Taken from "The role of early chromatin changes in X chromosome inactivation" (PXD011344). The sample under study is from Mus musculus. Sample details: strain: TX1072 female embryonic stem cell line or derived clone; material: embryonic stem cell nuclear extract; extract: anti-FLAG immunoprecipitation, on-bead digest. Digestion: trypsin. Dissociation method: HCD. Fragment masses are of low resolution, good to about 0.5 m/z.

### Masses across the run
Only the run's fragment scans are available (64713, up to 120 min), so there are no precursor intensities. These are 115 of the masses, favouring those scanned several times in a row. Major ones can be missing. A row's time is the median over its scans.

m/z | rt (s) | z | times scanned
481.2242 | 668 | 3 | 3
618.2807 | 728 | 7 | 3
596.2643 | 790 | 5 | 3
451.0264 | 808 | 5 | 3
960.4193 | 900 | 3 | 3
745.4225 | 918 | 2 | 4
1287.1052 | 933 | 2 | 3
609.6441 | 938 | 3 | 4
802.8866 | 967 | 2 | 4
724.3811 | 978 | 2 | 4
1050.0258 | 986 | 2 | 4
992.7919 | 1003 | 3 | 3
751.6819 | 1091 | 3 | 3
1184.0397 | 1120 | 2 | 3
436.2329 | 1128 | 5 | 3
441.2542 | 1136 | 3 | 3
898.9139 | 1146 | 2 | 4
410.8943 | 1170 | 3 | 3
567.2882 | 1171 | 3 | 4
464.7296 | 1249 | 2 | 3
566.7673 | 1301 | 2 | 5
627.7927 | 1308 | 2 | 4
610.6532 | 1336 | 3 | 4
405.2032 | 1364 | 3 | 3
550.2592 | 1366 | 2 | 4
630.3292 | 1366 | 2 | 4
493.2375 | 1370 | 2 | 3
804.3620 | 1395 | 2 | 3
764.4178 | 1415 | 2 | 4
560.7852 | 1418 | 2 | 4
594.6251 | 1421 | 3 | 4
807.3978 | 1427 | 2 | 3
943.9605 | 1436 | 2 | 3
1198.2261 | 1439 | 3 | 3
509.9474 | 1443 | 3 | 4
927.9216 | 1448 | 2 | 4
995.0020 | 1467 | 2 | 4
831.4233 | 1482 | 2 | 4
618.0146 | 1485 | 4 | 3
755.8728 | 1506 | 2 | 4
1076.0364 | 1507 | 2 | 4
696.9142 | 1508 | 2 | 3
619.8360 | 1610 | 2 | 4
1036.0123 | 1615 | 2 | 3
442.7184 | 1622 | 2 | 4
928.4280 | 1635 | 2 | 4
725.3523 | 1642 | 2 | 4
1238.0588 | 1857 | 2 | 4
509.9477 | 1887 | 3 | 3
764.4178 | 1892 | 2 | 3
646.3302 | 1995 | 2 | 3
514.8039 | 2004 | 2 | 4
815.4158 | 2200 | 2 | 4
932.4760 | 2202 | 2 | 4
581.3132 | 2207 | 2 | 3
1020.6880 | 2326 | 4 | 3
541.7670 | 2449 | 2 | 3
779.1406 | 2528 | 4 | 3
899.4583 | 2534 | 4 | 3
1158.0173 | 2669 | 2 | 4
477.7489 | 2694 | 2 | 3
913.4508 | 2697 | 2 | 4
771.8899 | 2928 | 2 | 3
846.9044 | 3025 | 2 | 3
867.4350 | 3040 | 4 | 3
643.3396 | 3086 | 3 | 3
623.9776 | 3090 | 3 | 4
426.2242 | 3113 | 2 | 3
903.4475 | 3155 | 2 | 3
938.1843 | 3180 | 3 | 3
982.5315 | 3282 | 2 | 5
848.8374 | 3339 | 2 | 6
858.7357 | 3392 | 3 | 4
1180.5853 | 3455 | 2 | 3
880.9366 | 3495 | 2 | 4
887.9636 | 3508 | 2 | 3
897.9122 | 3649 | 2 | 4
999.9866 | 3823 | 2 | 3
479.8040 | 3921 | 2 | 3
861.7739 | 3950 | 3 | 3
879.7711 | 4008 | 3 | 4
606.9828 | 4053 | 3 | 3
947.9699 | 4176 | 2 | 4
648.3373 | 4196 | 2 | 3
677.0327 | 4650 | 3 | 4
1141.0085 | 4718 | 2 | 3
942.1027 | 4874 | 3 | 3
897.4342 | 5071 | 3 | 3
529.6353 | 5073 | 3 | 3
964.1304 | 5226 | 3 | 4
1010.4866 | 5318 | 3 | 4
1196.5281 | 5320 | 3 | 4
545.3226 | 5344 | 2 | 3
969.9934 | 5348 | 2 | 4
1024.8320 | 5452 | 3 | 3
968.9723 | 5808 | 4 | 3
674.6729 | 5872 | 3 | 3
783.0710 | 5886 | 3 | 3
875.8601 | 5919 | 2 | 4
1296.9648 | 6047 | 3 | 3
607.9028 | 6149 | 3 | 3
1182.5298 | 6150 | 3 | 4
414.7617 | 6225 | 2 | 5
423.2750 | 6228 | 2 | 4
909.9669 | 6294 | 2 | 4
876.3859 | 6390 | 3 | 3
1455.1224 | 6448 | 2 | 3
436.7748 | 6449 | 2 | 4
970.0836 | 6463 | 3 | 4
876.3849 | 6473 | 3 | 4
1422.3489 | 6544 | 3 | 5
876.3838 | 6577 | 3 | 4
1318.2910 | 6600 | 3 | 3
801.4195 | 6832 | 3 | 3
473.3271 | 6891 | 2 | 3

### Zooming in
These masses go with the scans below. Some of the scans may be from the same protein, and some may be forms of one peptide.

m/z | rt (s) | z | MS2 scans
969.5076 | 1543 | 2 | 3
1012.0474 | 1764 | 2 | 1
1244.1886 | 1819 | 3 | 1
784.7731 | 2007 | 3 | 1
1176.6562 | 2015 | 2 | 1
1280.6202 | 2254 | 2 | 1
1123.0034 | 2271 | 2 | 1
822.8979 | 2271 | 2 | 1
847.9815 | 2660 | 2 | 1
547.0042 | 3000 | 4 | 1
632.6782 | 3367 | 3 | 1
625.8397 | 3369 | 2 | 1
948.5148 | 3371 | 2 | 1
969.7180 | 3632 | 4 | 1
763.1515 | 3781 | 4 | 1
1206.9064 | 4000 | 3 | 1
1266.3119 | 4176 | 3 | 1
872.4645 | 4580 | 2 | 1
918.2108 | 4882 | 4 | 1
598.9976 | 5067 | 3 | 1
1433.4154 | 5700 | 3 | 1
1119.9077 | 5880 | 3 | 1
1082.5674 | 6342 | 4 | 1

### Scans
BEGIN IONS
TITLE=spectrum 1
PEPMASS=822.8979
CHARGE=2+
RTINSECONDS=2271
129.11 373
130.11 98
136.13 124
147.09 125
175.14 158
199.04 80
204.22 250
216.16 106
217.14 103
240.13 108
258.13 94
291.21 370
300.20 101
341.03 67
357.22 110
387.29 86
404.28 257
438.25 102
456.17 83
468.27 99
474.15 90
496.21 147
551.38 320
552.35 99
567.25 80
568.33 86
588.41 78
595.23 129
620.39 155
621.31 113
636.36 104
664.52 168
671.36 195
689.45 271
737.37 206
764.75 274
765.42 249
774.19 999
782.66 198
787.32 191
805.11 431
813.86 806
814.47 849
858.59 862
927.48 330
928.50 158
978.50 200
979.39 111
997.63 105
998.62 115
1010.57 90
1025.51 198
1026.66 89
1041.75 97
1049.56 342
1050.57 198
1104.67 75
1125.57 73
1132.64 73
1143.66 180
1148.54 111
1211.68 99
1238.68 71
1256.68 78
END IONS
Labelled peaks:
* 129.11 = y1-H2O
* 147.09 = y1
* 199.04 = b2-H2O
* 204.22 = y2
* 217.14 = b2
* 291.21 = y3
* 300.20 = b3-H2O
* 387.29 = y4-NH3 or b4-H2O
* 404.28 = y4
* 474.15 = b5-H2O
* 551.38 = y5
* 552.35 = y5 M+1
* 620.39 = b6
* 664.52 = y6 or y12++
* 689.45 = b7-H3PO4
* 774.19 = p-H3PO4++
* 787.32 = b7
* 813.86 = p-H2O++
* 858.59 = y8
* 927.48 = y9-H3PO4
* 928.50 = y9-H3PO4 M+1
* 1025.51 = y9
* 1026.66 = y9 M+1
* 1143.66 = b11-H3PO4
* 1256.68 = b12-H3PO4
Assignment: ESTSSKS(+79.97)PPIFLSGK
Estimated probability: 95%
Competing matches: nothing close
Protein: a variant or close relative of General transcription factor II-I (Gtf2i, Q9ESZ8)

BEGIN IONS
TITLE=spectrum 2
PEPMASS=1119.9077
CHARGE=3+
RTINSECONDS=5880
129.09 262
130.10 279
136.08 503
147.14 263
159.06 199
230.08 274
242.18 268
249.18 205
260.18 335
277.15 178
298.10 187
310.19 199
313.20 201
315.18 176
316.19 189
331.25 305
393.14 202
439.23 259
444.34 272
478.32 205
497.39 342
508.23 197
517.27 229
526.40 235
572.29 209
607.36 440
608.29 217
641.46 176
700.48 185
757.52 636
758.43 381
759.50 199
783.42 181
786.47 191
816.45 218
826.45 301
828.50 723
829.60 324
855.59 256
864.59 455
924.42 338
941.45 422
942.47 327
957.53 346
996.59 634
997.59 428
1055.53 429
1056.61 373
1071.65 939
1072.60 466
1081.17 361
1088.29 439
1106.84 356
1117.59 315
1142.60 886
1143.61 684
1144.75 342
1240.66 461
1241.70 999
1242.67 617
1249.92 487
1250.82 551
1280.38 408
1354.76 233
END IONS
Labelled peaks:
* 129.09 = y1-H2O
* 130.10 = y1-NH3
* 136.08 = Imm-Y
* 147.14 = y1
* 242.18 = y2-H2O
* 260.18 = y2
* 310.19 = b3
* 313.20 = y3-H2O or b6++
* 331.25 = y3
* 439.23 = b4
* 444.34 = y4
* 508.23 = b5-H2O
* 526.40 = b5
* 572.29 = y5
* 607.36 = b6-H2O
* 700.48 = y6
* 757.52 = y7
* 758.43 = y7 M+1
* 816.45 = y15++
* 828.50 = y8
* 829.60 = y8 M+1
* 855.59 = b17-H2O++
* 864.59 = b17++
* 924.42 = b9
* 957.53 = y9
* 1055.53 = b10
* 1071.65 = y10
* 1072.60 = y10 M+1
* 1142.60 = y11
* 1143.61 = y11 M+1
* 1241.70 = y12
* 1242.67 = y12 M+1
* 1354.76 = y13
Assignment: (-17.03)-QVVESVGNQMGVGKESDIYIVANEAGQQLALK
Estimated probability: 99%
Competing matches: nothing close
Protein: Serine/threonine-protein kinase RIO2 (Riok2, Q9CQS5)

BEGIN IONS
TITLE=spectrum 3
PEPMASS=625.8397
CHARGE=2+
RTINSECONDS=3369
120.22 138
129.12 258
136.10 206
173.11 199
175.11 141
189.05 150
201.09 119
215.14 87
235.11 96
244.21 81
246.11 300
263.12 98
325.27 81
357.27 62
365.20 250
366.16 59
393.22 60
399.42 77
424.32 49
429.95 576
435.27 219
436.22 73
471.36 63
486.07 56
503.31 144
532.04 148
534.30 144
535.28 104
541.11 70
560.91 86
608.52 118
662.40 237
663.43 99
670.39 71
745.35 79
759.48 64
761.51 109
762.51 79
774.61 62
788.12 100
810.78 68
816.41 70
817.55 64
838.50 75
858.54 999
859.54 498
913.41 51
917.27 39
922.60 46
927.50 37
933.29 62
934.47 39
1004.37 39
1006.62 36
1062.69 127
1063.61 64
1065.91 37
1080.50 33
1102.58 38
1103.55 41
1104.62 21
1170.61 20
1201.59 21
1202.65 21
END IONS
Labelled peaks:
* 120.22 = Imm-F
* 136.10 = Imm-Y
* 175.11 = y1
* 189.05 = b2
* 246.11 = b3
* 365.20 = a4
* 393.22 = b4
* 429.95 = y7++
* 435.27 = y3
* 436.22 = y3 M+1
* 503.31 = y8++
* 532.04 = y9++
* 534.30 = y4
* 662.40 = y5
* 663.43 = y5 M+1
* 761.51 = y6
* 816.41 = b8
* 858.54 = y7
* 859.54 = y7 M+1
* 913.41 = b9
* 1062.69 = y9
* 1063.61 = y9 M+1
Assignment: GMGFPVKVPYR
Estimated probability: 99%
Competing matches: nothing close
Protein: General transcription factor II-I (Gtf2i, Q9ESZ8)

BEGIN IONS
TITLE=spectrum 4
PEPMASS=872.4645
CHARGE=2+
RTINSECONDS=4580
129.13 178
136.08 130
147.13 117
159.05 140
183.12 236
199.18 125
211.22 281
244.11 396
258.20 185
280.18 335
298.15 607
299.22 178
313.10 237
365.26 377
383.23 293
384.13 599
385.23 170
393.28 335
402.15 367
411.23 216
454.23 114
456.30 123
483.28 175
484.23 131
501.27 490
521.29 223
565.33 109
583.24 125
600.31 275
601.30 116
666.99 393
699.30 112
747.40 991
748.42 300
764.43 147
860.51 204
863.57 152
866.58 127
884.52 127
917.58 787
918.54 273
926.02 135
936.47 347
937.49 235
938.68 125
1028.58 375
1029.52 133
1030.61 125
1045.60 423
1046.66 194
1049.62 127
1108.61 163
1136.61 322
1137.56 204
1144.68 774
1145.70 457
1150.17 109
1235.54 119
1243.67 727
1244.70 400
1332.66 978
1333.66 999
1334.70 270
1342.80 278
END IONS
Labelled peaks:
* 129.13 = y1-H2O
* 147.13 = y1
* 244.11 = b2
* 313.10 = b3-H2O
* 365.26 = y3
* 384.13 = b4-H2O
* 402.15 = b4
* 483.28 = b5-H2O
* 501.27 = b5
* 521.29 = y5
* 583.24 = b6-NH3
* 600.31 = b6
* 601.30 = b6 M+1
* 699.30 = b7
* 747.40 = y7
* 748.42 = y7 M+1
* 860.51 = y8
* 863.57 = p-H2O++
* 884.52 = b9
* 917.58 = y9
* 918.54 = y9 M+1
* 1028.58 = y10-NH3
* 1029.52 = y10-NH3 M+1
* 1045.60 = y10
* 1046.66 = y10 M+1
* 1144.68 = y11
* 1145.70 = y11 M+1
* 1243.67 = y12
* 1244.70 = y12 M+1
* 1342.80 = y13
Assignment: DQSAVVVQGLPEGVAFK
Estimated probability: 99%
Competing matches: nothing close
Protein: General transcription factor II-I (Gtf2i, Q9ESZ8)

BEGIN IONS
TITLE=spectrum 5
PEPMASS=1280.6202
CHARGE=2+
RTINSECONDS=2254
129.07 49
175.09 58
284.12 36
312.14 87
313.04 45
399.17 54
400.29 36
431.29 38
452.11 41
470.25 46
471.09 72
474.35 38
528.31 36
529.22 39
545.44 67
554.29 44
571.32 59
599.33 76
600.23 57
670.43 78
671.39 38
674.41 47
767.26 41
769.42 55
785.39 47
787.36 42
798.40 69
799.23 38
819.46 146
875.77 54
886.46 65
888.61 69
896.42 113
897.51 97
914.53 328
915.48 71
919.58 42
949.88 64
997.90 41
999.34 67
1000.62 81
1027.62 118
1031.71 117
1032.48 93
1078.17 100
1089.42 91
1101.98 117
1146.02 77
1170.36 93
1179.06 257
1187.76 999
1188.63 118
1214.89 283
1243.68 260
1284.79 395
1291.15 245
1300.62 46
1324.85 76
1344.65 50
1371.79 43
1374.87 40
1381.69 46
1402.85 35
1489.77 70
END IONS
Labelled peaks:
* 129.07 = y1-H2O
* 284.12 = b3
* 431.29 = y4
* 470.25 = a5
* 528.31 = y5-NH3
* 545.44 = y5
* 674.41 = y6
* 767.26 = b8-H2O
* 769.42 = y7-H2O
* 785.39 = b8
* 787.36 = y7
* 888.61 = y8
* 1000.62 = y9-NH3
* 1031.71 = y20++
* 1089.42 = y21++
* 1243.68 = y11
* 1374.87 = y12
Assignment: SVPVDSAEAQSGGMPEETLENGKVK at M+1
Estimated probability: 85%
Competing matches: SVPVDSAEAQ(+0.98)SGGMPEETLENGKVK - 5%
Deamidation and a 13C precursor both add about 1 Da.
Protein: ATP-dependent RNA helicase DDX18 (Ddx18, Q8K363)

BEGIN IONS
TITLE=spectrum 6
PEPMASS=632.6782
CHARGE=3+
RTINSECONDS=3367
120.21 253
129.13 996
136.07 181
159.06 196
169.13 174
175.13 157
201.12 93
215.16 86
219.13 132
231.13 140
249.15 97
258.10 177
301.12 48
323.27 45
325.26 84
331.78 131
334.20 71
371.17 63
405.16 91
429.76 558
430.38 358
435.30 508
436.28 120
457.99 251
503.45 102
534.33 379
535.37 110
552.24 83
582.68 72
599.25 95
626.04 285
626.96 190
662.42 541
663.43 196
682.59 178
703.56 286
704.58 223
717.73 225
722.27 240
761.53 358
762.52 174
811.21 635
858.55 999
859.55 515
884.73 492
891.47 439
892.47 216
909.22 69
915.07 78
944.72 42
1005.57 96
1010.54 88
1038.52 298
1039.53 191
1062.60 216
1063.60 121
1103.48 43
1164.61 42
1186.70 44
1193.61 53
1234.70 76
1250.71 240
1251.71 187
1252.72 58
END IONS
Compared with scan 3, this peptide measures about 645.35 Da heavier. Shared peaks include scan 3's y3, y4, y5, y6, y7, y7++, y8++ and y9. Moved by the same mass: scan 3's b3 to 891.47 (b9 here), b4 to 1038.52 (b10 here).
Labelled peaks:
* 120.21 = Imm-F
* 136.07 = Imm-Y
* 175.13 = y1
* 258.10 = b2-H2O or b5-H2O++
* 331.78 = y5++
* 429.76 = y7++
* 435.30 = y3
* 436.28 = y3 M+1
* 503.45 = y8++
* 534.33 = y4
* 535.37 = y4 M+1
* 626.04 = y11++
* 662.42 = y5
* 663.43 = y5 M+1
* 682.59 = y12++
* 703.56 = b7
* 761.53 = y6
* 762.52 = y6 M+1
* 811.21 = y15++
* 858.55 = y7
* 859.55 = y7 M+1
* 884.73 = y16++
* 891.47 = b9
* 892.47 = b9 M+1
* 1005.57 = y8
* 1038.52 = b10
* 1039.53 = b10 M+1
* 1062.60 = y9
* 1063.60 = y9 M+1
* 1193.61 = y10
* 1234.70 = b12
* 1250.71 = y11
* 1251.71 = y11 M+1
Assignment: KFGEAIGMGFPVKVPYR
Estimated probability: 99%
Competing matches: nothing close
Protein: General transcription factor II-I (Gtf2i, Q9ESZ8)

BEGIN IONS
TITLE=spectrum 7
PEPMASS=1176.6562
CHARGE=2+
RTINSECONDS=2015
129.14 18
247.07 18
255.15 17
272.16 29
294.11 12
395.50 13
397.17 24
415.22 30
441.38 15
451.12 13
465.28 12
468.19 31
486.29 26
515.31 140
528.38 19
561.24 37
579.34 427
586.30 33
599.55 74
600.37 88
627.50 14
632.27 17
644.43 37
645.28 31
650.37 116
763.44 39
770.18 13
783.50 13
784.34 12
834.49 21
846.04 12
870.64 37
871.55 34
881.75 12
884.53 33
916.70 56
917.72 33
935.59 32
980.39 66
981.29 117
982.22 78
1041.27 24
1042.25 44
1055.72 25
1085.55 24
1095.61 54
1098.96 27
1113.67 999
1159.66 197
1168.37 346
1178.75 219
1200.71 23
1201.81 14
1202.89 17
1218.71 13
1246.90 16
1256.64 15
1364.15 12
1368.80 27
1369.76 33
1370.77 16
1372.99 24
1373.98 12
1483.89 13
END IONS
Labelled peaks:
* 272.16 = y2
* 599.55 = b10++
* 600.37 = y5
* 644.43 = b5
* 870.64 = b7
* 1041.27 = b18++
* 1369.76 = y12
* 1370.77 = y12 M+1
Assignment: FVIKRPELLTHSTTEVTQPR
Estimated probability: 90%
Competing matches: nothing close
Protein: General transcription factor II-I (Gtf2i, Q9ESZ8)

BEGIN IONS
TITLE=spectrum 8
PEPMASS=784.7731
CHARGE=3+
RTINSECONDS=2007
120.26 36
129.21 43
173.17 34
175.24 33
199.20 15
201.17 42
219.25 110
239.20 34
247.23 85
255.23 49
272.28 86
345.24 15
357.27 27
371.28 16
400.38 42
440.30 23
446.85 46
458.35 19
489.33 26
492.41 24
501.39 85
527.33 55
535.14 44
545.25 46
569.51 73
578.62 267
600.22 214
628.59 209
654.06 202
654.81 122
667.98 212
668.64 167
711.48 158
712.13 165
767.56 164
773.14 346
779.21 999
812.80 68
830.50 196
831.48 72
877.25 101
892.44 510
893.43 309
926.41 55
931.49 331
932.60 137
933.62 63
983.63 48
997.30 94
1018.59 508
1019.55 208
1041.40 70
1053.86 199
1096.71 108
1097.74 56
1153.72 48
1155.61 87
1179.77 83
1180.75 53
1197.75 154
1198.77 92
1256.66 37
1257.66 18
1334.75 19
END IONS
Labelled peaks:
* 175.24 = y1
* 219.25 = a2
* 247.23 = b2
* 255.23 = y2-NH3
* 272.28 = y2
* 400.38 = y3
* 492.41 = b8++
* 501.39 = y4
* 578.62 = y10++
* 600.22 = y5
* 628.59 = y11++
* 667.98 = b11++
* 711.48 = b12++
* 779.21 = p-H2O+++
* 830.50 = y7
* 831.48 = y7 M+1
* 877.25 = b15++
* 926.41 = b16++
* 931.49 = y8
* 932.60 = y8 M+1
* 983.63 = b8
* 997.30 = y17++
* 1018.59 = y9
* 1019.55 = y9 M+1
* 1053.86 = y18++
* 1096.71 = b9
* 1097.74 = b9 M+1
* 1155.61 = y10
* 1179.77 = b10-H2O
* 1197.75 = b10
* 1198.77 = b10 M+1
* 1256.66 = y11
* 1257.66 = y11 M+1
* 1334.75 = b11
Assignment: FVIKRPELLTHSTTEVTQPR
Estimated probability: 99%
Competing matches: nothing close
Protein: General transcription factor II-I (Gtf2i, Q9ESZ8)

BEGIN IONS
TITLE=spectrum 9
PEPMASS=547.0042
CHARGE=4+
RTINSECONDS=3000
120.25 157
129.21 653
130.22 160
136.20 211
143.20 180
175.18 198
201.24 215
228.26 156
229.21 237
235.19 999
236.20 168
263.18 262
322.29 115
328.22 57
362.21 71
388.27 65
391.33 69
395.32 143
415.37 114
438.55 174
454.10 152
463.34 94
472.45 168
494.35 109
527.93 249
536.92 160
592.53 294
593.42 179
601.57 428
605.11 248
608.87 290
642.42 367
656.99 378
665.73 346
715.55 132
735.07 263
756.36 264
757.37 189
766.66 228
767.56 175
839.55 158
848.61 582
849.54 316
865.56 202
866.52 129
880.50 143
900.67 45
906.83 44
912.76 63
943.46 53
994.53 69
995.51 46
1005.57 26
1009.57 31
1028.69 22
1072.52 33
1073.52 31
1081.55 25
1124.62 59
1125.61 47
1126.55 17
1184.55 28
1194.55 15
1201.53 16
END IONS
Labelled peaks:
* 120.25 = Imm-F
* 129.21 = y1-H2O
* 136.20 = Imm-Y
* 235.19 = a2
* 263.18 = b2
* 362.21 = b3
* 415.37 = y3
* 472.45 = y8++ or b4-H2O
* 527.93 = y9-H2O++
* 536.92 = y9++
* 601.57 = y10++
* 608.87 = y15+++
* 656.99 = y11-H2O++
* 665.73 = y11++
* 715.55 = y12++
* 756.36 = b6
* 766.66 = y13++
* 839.55 = y14-H2O++
* 848.61 = y14++
* 912.76 = y15++
* 943.46 = y8
* 1072.52 = y9
* 1184.55 = y10-NH3
* 1201.53 = y10
Assignment: DFVKYCVEEEEKAAEMHK
Estimated probability: 99%
Competing matches: nothing close
Protein: General transcription factor II-I (Gtf2i, Q9ESZ8)

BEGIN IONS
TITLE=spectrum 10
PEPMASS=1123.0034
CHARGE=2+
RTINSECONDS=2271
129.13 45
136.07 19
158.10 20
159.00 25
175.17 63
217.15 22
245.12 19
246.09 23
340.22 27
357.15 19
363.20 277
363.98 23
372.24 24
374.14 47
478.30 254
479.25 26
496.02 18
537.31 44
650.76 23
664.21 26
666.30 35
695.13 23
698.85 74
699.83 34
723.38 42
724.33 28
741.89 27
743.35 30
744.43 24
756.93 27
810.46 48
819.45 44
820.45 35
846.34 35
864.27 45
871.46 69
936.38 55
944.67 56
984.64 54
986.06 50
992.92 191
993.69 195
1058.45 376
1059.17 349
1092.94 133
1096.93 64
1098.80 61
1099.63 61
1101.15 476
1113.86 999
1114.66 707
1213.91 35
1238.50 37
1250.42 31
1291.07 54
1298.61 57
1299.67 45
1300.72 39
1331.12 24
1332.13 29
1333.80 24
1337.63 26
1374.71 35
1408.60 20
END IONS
Labelled peaks:
* 158.10 = y1-NH3
* 159.00 = b2
* 175.17 = y1
* 245.12 = y2-NH3
* 246.09 = b3
* 357.15 = b4-NH3
* 363.20 = y3
* 374.14 = b4
* 478.30 = y4
* 479.25 = y4 M+1
* 724.33 = y6
* 741.89 = y12++
* 871.46 = y7
* 992.92 = b18++
* 1113.86 = p-H2O++
* 1238.50 = y10-NH3
* 1337.63 = y11-NH3
* 1374.71 = b13
Assignment: TGSQGQCTQVRVEFMDDTSR
Estimated probability: 99%
Competing matches: nothing close
Protein: Small ribosomal subunit protein eS28 (Rps28, P62858)

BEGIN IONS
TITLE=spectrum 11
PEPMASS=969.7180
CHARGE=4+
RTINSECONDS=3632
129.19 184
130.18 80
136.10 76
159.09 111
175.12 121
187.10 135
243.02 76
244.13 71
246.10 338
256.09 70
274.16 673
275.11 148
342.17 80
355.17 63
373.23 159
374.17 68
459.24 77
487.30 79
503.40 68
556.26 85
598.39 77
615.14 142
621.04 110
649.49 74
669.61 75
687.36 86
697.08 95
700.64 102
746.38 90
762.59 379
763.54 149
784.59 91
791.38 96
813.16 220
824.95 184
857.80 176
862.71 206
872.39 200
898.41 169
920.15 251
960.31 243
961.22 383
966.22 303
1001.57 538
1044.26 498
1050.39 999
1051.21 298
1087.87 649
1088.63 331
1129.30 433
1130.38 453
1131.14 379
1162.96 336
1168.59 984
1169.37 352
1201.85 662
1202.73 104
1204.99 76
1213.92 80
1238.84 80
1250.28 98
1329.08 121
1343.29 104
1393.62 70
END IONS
Labelled peaks:
* 136.10 = Imm-Y
* 159.09 = Imm-W
* 175.12 = y1
* 187.10 = b3++
* 246.10 = a2
* 256.09 = b2-H2O
* 274.16 = b2
* 355.17 = b3-H2O
* 373.23 = b3
* 459.24 = a4
* 487.30 = b4
* 503.40 = y4
* 598.39 = b5-NH3
* 615.14 = b5
* 649.49 = y11++
* 700.64 = y18+++
* 746.38 = b6
* 762.59 = y13++
* 813.16 = y14++
* 862.71 = y15++
* 898.41 = y7
* 920.15 = y16++
* 1001.57 = y17++
* 1044.26 = y28+++
* 1050.39 = y18++
* 1087.87 = y29+++
* 1130.38 = y30+++
* 1168.59 = y31+++
* 1204.99 = y21-H2O++
* 1213.92 = y21++
* 1393.62 = y25++
Assignment: SWVNQMESQTGEASKLPYDVTPEQALSHEEVKTR at M+1
Estimated probability: 65%
Competing matches: SWVNQMESQ(+0.98)TGEASKLPYDVTPEQALSHEEVKTR - 10%; SWVNQMESQTGEASKLPYDVTPEQ(+0.98)ALSHEEVKTR - 5%
Protein: Ras GTPase-activating-like protein IQGAP1 (Iqgap1, Q9JKF1), if the peptide is right

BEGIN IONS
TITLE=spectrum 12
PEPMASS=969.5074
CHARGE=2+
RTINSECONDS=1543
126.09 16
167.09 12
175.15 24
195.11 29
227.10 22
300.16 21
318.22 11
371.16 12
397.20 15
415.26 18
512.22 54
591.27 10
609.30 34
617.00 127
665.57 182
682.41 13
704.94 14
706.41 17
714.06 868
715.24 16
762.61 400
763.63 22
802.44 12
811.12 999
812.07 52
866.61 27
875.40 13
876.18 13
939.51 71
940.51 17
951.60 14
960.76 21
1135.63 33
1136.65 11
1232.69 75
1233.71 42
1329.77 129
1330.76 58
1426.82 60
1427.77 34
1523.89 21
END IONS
Labelled peaks:
* 175.15 = y1
* 300.16 = b3-H2O
* 397.20 = b4-H2O
* 512.22 = b5
* 591.27 = b6-H2O
* 609.30 = b6
* 617.00 = y12++
* 665.57 = y13++
* 714.06 = y14++
* 762.61 = y15++
* 811.12 = y16++
* 866.61 = y17-H2O++
* 939.51 = y9
* 940.51 = y9 M+1
* 960.76 = p-H2O++
* 1135.63 = y11
* 1136.65 = y11 M+1
* 1232.69 = y12
* 1233.71 = y12 M+1
* 1329.77 = y13
* 1330.76 = y13 M+1
* 1426.82 = y14
* 1427.77 = y14 M+1
* 1523.89 = y15
Assignment: STEPPPPPPVPEPANAGKR
Estimated probability: 99%
Competing matches: nothing close
Protein: General transcription factor II-I (Gtf2i, Q9ESZ8)

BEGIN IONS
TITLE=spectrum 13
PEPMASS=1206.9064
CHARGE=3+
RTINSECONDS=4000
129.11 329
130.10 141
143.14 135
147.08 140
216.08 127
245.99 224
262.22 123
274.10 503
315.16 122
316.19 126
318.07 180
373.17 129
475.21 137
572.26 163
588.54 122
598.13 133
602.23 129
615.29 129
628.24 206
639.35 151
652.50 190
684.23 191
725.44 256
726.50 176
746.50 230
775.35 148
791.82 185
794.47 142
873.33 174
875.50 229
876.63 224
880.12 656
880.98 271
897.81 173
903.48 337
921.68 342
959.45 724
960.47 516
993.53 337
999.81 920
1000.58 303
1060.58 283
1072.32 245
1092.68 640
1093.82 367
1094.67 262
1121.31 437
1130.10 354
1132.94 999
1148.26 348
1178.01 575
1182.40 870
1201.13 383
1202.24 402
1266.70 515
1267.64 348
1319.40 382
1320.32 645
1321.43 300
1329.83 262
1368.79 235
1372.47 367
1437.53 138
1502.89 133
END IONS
Labelled peaks:
* 129.11 = y1-H2O
* 147.08 = y1
* 245.99 = y2 or a2
* 274.10 = b2
* 373.17 = b3
* 598.13 = b5-NH3
* 615.29 = b5
* 652.50 = y17+++
* 746.50 = b6
* 875.50 = b7
* 921.68 = y16++
* 1072.32 = b9-H2O
* 1121.31 = y20++
* 1178.01 = y31+++
* 1266.70 = y11
* 1267.64 = y11 M+1
* 1372.47 = y25++
Assignment: SWVNQMESQTGEASKLPYDVTPEQALSHEEVK at M+1
Estimated probability: 55%
Competing matches: SWVNQMESQTGEASKLPYDVTPEQ(+0.98)ALSHEEVK - 15%; SWVNQMESQ(+0.98)TGEASKLPYDVTPEQALSHEEVK - 10%
Protein: Ras GTPase-activating-like protein IQGAP1 (Iqgap1, Q9JKF1)

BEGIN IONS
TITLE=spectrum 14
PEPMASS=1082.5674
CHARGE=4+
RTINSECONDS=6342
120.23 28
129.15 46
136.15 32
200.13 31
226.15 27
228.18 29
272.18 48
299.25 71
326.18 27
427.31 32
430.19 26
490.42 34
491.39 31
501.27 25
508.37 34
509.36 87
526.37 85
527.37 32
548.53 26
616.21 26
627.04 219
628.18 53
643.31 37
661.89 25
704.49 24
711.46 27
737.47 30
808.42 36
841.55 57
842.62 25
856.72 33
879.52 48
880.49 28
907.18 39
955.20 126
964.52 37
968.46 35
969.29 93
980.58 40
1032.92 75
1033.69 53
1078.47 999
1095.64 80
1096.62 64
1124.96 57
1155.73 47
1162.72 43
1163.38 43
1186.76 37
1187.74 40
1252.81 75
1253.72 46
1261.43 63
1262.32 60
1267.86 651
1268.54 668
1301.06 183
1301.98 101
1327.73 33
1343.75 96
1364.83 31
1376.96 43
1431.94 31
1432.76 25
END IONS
Labelled peaks:
* 120.23 = Imm-F
* 136.15 = Imm-Y
* 200.13 = b2
* 272.18 = y2
* 299.25 = b3
* 427.31 = b4
* 508.37 = b5-H2O
* 509.36 = b5-NH3
* 526.37 = b5
* 527.37 = b5 M+1
* 841.55 = b8
* 842.62 = b8 M+1
* 907.18 = y16++
* 955.20 = y25+++
* 1186.76 = y10
* 1187.74 = y21++
* 1261.43 = y22++
* 1267.86 = y33+++
* 1301.06 = y34+++
* 1343.75 = y35+++
* 1431.94 = y25++
Assignment: QAVKVPFALFESFPEDFYVEGLPEGVPFRRPSTFGIPR at M+1
Estimated probability: 90%
Competing matches: nothing close
Protein: General transcription factor II-I (Gtf2i, Q9ESZ8)

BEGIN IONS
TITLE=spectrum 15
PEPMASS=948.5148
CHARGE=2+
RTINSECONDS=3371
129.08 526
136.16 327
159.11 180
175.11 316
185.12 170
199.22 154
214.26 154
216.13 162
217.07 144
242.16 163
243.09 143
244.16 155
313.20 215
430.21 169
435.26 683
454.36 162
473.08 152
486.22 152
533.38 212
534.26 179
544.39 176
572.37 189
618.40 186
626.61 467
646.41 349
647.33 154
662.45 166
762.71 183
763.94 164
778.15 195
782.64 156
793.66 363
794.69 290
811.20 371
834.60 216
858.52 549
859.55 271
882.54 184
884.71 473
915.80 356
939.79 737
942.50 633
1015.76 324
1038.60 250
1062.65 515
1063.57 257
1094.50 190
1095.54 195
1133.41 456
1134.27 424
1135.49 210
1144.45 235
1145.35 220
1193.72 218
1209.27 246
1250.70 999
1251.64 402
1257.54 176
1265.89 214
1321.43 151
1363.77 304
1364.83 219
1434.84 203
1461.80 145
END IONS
Same neutral mass as scan 6, in a different charge state and at about the same time. Recurring here: scan 6's y3, y5, y7, y9, y10, y11, y15++ and y16++.
Labelled peaks:
* 136.16 = Imm-Y
* 175.11 = y1
* 435.26 = y3
* 533.38 = b5
* 618.40 = a6
* 646.41 = b6
* 647.33 = b6 M+1
* 662.45 = y5
* 782.64 = y14++
* 811.20 = y15++
* 858.52 = y7
* 859.55 = y7 M+1
* 884.71 = y16++
* 939.79 = p-H2O++
* 1038.60 = b10
* 1062.65 = y9
* 1063.57 = y9 M+1
* 1193.72 = y10
* 1250.70 = y11
* 1251.64 = y11 M+1
* 1363.77 = y12
* 1364.83 = y12 M+1
* 1434.84 = y13
* 1461.80 = b14
Assignment: KFGEAIGMGFPVKVPYR
Estimated probability: 99%
Competing matches: nothing close
Protein: General transcription factor II-I (Gtf2i, Q9ESZ8)

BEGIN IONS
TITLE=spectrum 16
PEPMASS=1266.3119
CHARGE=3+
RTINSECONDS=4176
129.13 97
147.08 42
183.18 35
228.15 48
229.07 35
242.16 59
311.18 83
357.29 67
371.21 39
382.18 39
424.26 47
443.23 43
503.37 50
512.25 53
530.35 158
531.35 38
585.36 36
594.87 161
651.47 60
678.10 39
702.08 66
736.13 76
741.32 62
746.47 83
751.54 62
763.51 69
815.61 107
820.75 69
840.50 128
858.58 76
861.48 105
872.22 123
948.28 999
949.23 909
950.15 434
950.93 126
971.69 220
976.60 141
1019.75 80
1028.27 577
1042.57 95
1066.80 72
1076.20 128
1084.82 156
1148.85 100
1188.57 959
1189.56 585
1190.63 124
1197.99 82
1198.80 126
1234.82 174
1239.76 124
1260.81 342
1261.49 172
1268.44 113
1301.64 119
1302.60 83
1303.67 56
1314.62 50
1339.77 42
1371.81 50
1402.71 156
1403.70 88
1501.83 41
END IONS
Labelled peaks:
* 129.13 = y1-H2O
* 147.08 = y1
* 242.16 = b2
* 371.21 = b7++
* 443.23 = b4
* 503.37 = y4
* 512.25 = b5-H2O
* 530.35 = b5
* 531.35 = b5 M+1
* 594.87 = y10++
* 702.08 = y12++
* 736.13 = b15++
* 741.32 = b7
* 746.47 = y6
* 751.54 = y13++
* 815.61 = y14++
* 840.50 = b8
* 861.48 = y7
* 872.22 = y15++
* 971.69 = b19++
* 976.60 = y8 or y17-H2O++
* 1028.27 = b20++
* 1084.82 = b21++
* 1148.85 = b22++
* 1188.57 = y10
* 1189.56 = y10 M+1
* 1197.99 = b23++
* 1239.76 = b24-H2O++
* 1301.64 = y11
* 1302.60 = y11 M+1
* 1314.62 = b13
* 1402.71 = y12
* 1403.70 = y12 M+1
* 1501.83 = y13
Assignment: KINSSPNVNTTASGVEDLNIIQVTIPDDDNERLSK
Estimated probability: 99%
Competing matches: nothing close
Protein: General transcription factor II-I (Gtf2i, Q9ESZ8)

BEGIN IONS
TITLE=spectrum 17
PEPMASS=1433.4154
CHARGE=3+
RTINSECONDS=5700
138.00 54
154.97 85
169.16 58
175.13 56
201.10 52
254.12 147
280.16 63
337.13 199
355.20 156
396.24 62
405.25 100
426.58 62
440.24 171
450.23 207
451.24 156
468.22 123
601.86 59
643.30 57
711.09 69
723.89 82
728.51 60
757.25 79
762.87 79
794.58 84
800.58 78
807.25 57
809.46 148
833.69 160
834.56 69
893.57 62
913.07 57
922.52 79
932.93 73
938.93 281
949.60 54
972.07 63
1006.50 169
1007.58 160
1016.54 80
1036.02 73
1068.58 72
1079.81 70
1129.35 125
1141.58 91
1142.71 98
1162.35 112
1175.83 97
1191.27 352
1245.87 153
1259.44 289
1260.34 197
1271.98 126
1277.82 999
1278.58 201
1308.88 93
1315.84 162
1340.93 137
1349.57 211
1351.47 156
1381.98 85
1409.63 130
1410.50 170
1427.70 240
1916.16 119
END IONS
Labelled peaks: nothing assigned
Assignment: unknown

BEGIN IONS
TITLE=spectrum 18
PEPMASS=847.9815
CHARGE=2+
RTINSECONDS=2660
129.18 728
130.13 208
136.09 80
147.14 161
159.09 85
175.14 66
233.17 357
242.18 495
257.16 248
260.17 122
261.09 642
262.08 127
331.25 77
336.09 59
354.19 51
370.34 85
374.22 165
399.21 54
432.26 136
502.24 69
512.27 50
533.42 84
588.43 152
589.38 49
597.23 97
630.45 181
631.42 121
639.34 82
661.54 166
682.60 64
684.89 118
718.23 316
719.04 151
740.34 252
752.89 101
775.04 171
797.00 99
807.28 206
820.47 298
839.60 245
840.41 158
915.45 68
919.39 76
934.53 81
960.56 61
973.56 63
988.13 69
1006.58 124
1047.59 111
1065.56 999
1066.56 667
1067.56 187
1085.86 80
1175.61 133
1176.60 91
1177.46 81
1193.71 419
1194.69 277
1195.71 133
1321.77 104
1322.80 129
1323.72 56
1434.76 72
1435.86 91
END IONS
Labelled peaks:
* 129.18 = y1-H2O
* 147.14 = y1
* 233.17 = a2
* 242.18 = y2-H2O
* 260.17 = y2
* 261.09 = b2
* 331.25 = y3
* 374.22 = b3
* 432.26 = y4
* 502.24 = b4
* 533.42 = y9++
* 588.43 = y10-H2O++
* 630.45 = b5
* 661.54 = y11++
* 718.23 = y12++ or b12++
* 1047.59 = y9-H2O
* 1065.56 = y9
* 1066.56 = y9 M+1
* 1175.61 = y10-H2O
* 1193.71 = y10
* 1194.69 = y10 M+1
* 1321.77 = y11
* 1434.76 = y12
* 1435.86 = b12
Assignment: FIIKKPEMFETAIK
Estimated probability: 99%
Competing matches: nothing close
Protein: General transcription factor II-I (Gtf2i, Q9ESZ8)

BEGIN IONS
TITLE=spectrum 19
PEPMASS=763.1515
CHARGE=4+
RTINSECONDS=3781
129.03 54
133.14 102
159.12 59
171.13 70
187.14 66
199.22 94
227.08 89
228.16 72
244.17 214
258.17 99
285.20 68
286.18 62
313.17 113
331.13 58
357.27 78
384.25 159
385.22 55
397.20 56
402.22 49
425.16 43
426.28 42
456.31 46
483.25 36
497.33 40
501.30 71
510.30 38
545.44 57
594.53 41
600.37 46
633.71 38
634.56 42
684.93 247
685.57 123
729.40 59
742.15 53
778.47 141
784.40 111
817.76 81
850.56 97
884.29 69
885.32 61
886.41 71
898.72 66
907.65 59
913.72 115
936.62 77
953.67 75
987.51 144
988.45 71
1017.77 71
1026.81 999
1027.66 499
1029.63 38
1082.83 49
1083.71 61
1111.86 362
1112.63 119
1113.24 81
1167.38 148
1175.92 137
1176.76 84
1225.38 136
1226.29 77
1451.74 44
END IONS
Labelled peaks:
* 129.03 = y1-H2O
* 227.08 = b2-NH3
* 244.17 = b2
* 313.17 = b3-H2O
* 331.13 = b3
* 384.25 = b4-H2O
* 402.22 = b4
* 483.25 = b5-H2O
* 501.30 = b5
* 600.37 = b6
* 684.93 = y18+++
* 778.47 = y21-H2O+++ or y21-NH3+++
* 784.40 = y21+++
* 850.56 = y23+++
* 884.29 = b9
* 913.72 = y16++
* 1026.81 = y18++
* 1111.86 = y20++
* 1175.92 = y21++
* 1225.38 = y22++
Assignment: DQSAVVVQGLPEGVAFKHPEHYDLATLK at M+1
Estimated probability: 99%
Competing matches: nothing close
Protein: General transcription factor II-I (Gtf2i, Q9ESZ8)

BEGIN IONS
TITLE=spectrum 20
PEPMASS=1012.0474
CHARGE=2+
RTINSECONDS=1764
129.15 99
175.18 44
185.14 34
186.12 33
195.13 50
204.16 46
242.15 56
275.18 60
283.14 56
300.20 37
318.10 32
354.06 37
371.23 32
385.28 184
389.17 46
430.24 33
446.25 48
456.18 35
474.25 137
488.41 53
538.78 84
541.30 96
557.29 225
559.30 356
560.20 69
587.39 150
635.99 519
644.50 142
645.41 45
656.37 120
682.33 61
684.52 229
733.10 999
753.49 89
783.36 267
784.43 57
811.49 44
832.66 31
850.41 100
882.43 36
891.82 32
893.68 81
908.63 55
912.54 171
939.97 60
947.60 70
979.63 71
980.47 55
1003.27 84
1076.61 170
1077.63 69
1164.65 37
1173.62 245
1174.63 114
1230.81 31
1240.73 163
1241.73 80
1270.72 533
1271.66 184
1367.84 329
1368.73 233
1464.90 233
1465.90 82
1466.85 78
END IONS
Labelled peaks:
* 129.15 = y1-H2O
* 204.16 = y2
* 242.15 = b2
* 275.18 = y3
* 371.23 = y4-H2O
* 389.17 = y4
* 430.24 = b4
* 538.78 = y11++
* 541.30 = b5-H2O
* 557.29 = y6
* 559.30 = b5
* 560.20 = b5 M+1
* 587.39 = y12++
* 635.99 = y13++
* 656.37 = b6
* 684.52 = y14++
* 733.10 = y15++
* 753.49 = b7
* 783.36 = y8
* 784.43 = y8 M+1
* 850.41 = b8
* 882.43 = y9
* 947.60 = b9
* 979.63 = y10
* 980.47 = y10 M+1
* 1003.27 = p-H2O++
* 1076.61 = y11
* 1077.63 = y11 M+1
* 1173.62 = y12
* 1174.63 = y12 M+1
* 1240.73 = b12
* 1241.73 = b12 M+1
* 1270.72 = y13
* 1271.66 = y13 M+1
* 1367.84 = y14
* 1368.73 = y14 M+1
* 1464.90 = y15
* 1465.90 = y15 M+1
* 1466.85 = b14
Assignment: LKSTEPPPPPPVPEPANAGK
Estimated probability: 99%
Competing matches: nothing close
Protein: General transcription factor II-I (Gtf2i, Q9ESZ8)

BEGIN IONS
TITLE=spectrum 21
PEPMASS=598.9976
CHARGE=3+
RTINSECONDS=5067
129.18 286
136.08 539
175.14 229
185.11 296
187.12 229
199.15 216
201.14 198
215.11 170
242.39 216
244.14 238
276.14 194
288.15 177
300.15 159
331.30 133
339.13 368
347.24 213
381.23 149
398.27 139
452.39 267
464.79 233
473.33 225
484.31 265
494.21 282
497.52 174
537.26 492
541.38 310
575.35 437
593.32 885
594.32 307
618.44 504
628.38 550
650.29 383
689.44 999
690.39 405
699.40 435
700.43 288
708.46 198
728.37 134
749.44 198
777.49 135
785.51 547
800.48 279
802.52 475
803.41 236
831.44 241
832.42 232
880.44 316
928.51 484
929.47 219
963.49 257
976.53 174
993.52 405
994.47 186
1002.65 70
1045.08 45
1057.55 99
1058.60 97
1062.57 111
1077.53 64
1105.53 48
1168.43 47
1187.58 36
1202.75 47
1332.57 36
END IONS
Labelled peaks:
* 129.18 = y1-H2O
* 347.24 = y3
* 381.23 = b3
* 494.21 = b4
* 497.52 = b9++
* 575.35 = b5-H2O
* 618.44 = y6
* 689.44 = y7
* 802.52 = y8
* 803.41 = y8 M+1
* 880.44 = b8
* 976.53 = b9-NH3
* 993.52 = b9
* 994.47 = b9 M+1
* 1002.65 = y10
* 1105.53 = y11
* 1202.75 = y12
Assignment: NHEIVPCSLIASIASLK
Estimated probability: 99%
Competing matches: nothing close
Protein: Serine/threonine-protein kinase RIO2 (Riok2, Q9CQS5)

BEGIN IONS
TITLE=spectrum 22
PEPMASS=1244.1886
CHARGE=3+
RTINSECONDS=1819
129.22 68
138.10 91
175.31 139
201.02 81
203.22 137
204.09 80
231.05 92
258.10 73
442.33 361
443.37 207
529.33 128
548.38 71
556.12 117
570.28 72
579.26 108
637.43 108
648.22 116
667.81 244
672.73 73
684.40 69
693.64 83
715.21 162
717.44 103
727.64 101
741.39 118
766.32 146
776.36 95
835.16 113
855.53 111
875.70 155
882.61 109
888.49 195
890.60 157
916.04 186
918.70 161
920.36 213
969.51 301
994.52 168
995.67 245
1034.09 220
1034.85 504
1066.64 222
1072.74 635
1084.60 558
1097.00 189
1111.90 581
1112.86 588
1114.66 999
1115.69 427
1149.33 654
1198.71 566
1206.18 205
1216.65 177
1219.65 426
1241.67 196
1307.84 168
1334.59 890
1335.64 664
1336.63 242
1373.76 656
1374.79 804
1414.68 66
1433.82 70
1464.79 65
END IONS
Labelled peaks:
* 129.22 = y1-H2O
* 203.22 = a2
* 231.05 = b2
* 442.33 = y4
* 529.33 = y5
* 667.81 = y12++ or b13-H2O++
* 717.44 = y13++ or b21-H2O+++
* 741.39 = b14++
* 766.32 = b22+++
* 855.53 = b25+++
* 882.61 = b17-H2O++
* 1034.85 = b20++
* 1084.60 = b21++
* 1149.33 = b22++
* 1198.71 = b23++
* 1334.59 = y12
* 1335.64 = y12 M+1
* 1433.82 = y13
Assignment: TEPTEDSGSHHSSEGNEGTEVEVPAEDDDYSPPTK at M+1
Estimated probability: 60%
Competing matches: nothing close
Protein: a variant or close relative of General transcription factor II-I (Gtf2i, Q9ESZ8), if the peptide is right

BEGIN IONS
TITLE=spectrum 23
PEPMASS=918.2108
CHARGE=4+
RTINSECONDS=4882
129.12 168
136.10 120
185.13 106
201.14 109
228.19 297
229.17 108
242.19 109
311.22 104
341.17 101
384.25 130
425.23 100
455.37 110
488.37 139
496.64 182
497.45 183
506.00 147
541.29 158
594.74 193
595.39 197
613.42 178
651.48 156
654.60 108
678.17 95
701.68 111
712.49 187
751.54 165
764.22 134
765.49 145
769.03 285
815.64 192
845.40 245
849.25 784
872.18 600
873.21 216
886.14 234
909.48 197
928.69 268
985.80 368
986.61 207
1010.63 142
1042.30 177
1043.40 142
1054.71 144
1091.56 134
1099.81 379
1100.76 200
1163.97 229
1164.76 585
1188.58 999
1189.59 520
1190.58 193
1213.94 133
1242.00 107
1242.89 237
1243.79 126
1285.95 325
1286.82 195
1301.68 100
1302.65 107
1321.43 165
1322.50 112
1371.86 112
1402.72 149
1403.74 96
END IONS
Labelled peaks:
* 129.12 = y1-H2O
* 228.19 = b2
* 384.25 = b4-H2O
* 613.42 = b6
* 651.48 = y11++ or y17-H2O+++
* 712.49 = b7
* 751.54 = y13++
* 815.64 = y14++
* 872.18 = y15++
* 909.48 = b9-H2O
* 928.69 = y16++
* 985.80 = y17++
* 1010.63 = b10-H2O
* 1042.30 = y18++
* 1091.56 = y9
* 1099.81 = y19++
* 1188.58 = y10
* 1189.59 = y10 M+1
* 1213.94 = y21++
* 1285.95 = y23++
* 1301.68 = y11
* 1321.43 = y24++
* 1371.86 = y25++
* 1402.72 = y12
* 1403.74 = y12 M+1
Assignment: INSSPNVNTTASGVEDLNIIQVTIPDDDNERLSK at M+1
Estimated probability: 45%
Competing matches: INSSPNVNTTASGVEDLN(+0.98)IIQVTIPDDDNERLSK - 20%; INSSPNVNTTASGVEDLNIIQ(+0.98)VTIPDDDNERLSK - 10%
Protein: General transcription factor II-I (Gtf2i, Q9ESZ8), if the peptide is right

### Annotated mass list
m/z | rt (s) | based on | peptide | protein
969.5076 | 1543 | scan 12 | STEPPPPPPVPEPANAGKR | Gtf2i
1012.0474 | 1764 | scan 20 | LKSTEPPPPPPVPEPANAGK | Gtf2i
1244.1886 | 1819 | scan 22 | TEPTEDSGSHHSSEGNEGTEVEVPAEDDDYSPPTK at M+1 (uncertain) | a variant or close relative of Gtf2i, if the peptide is right
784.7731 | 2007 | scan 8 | FVIKRPELLTHSTTEVTQPR | Gtf2i
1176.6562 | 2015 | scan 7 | FVIKRPELLTHSTTEVTQPR | Gtf2i
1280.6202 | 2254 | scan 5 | SVPVDSAEAQSGGMPEETLENGKVK at M+1 | Ddx18
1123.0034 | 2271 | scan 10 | TGSQGQCTQVRVEFMDDTSR | Rps28
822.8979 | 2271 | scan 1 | ESTSSKS(+79.97)PPIFLSGK | a variant or close relative of Gtf2i
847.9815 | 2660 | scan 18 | FIIKKPEMFETAIK | Gtf2i
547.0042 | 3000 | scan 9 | DFVKYCVEEEEKAAEMHK | Gtf2i
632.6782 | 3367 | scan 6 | KFGEAIGMGFPVKVPYR | Gtf2i
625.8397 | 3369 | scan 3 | GMGFPVKVPYR | Gtf2i
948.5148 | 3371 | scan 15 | KFGEAIGMGFPVKVPYR | Gtf2i
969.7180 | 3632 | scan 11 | SWVNQMESQTGEASKLPYDVTPEQALSHEEVKTR at M+1 (uncertain) | Iqgap1, if the peptide is right
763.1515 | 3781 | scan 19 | DQSAVVVQGLPEGVAFKHPEHYDLATLK at M+1 | Gtf2i
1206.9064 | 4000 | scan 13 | SWVNQMESQTGEASKLPYDVTPEQALSHEEVK at M+1 (modification uncertain) | Iqgap1
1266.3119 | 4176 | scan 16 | KINSSPNVNTTASGVEDLNIIQVTIPDDDNERLSK | Gtf2i
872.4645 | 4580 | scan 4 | DQSAVVVQGLPEGVAFK | Gtf2i
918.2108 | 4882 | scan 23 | INSSPNVNTTASGVEDLNIIQVTIPDDDNERLSK at M+1 (only a guess) | Gtf2i, if the peptide is right
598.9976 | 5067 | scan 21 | NHEIVPCSLIASIASLK | Riok2
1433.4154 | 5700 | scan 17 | unknown | -
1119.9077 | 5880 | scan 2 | (-17.03)-QVVESVGNQMGVGKESDIYIVANEAGQQLALK | Riok2
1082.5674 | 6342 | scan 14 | QAVKVPFALFESFPEDFYVEGLPEGVPFRRPSTFGIPR at M+1 | Gtf2i

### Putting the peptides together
- Scans 1, 3, 4, 6, 7, 8, 9, 12, 14, 15, 16, 18, 19 and 20: 12 peptides of General transcription factor II-I (Gtf2i, Q9ESZ8) or of its close relatives. Scans 22 and 23 may belong here too.
- Scans 2 and 21: 2 peptides of Serine/threonine-protein kinase RIO2 (Riok2, Q9CQS5). These scans cover residues 29-45 and 92-123 of its 547 residues.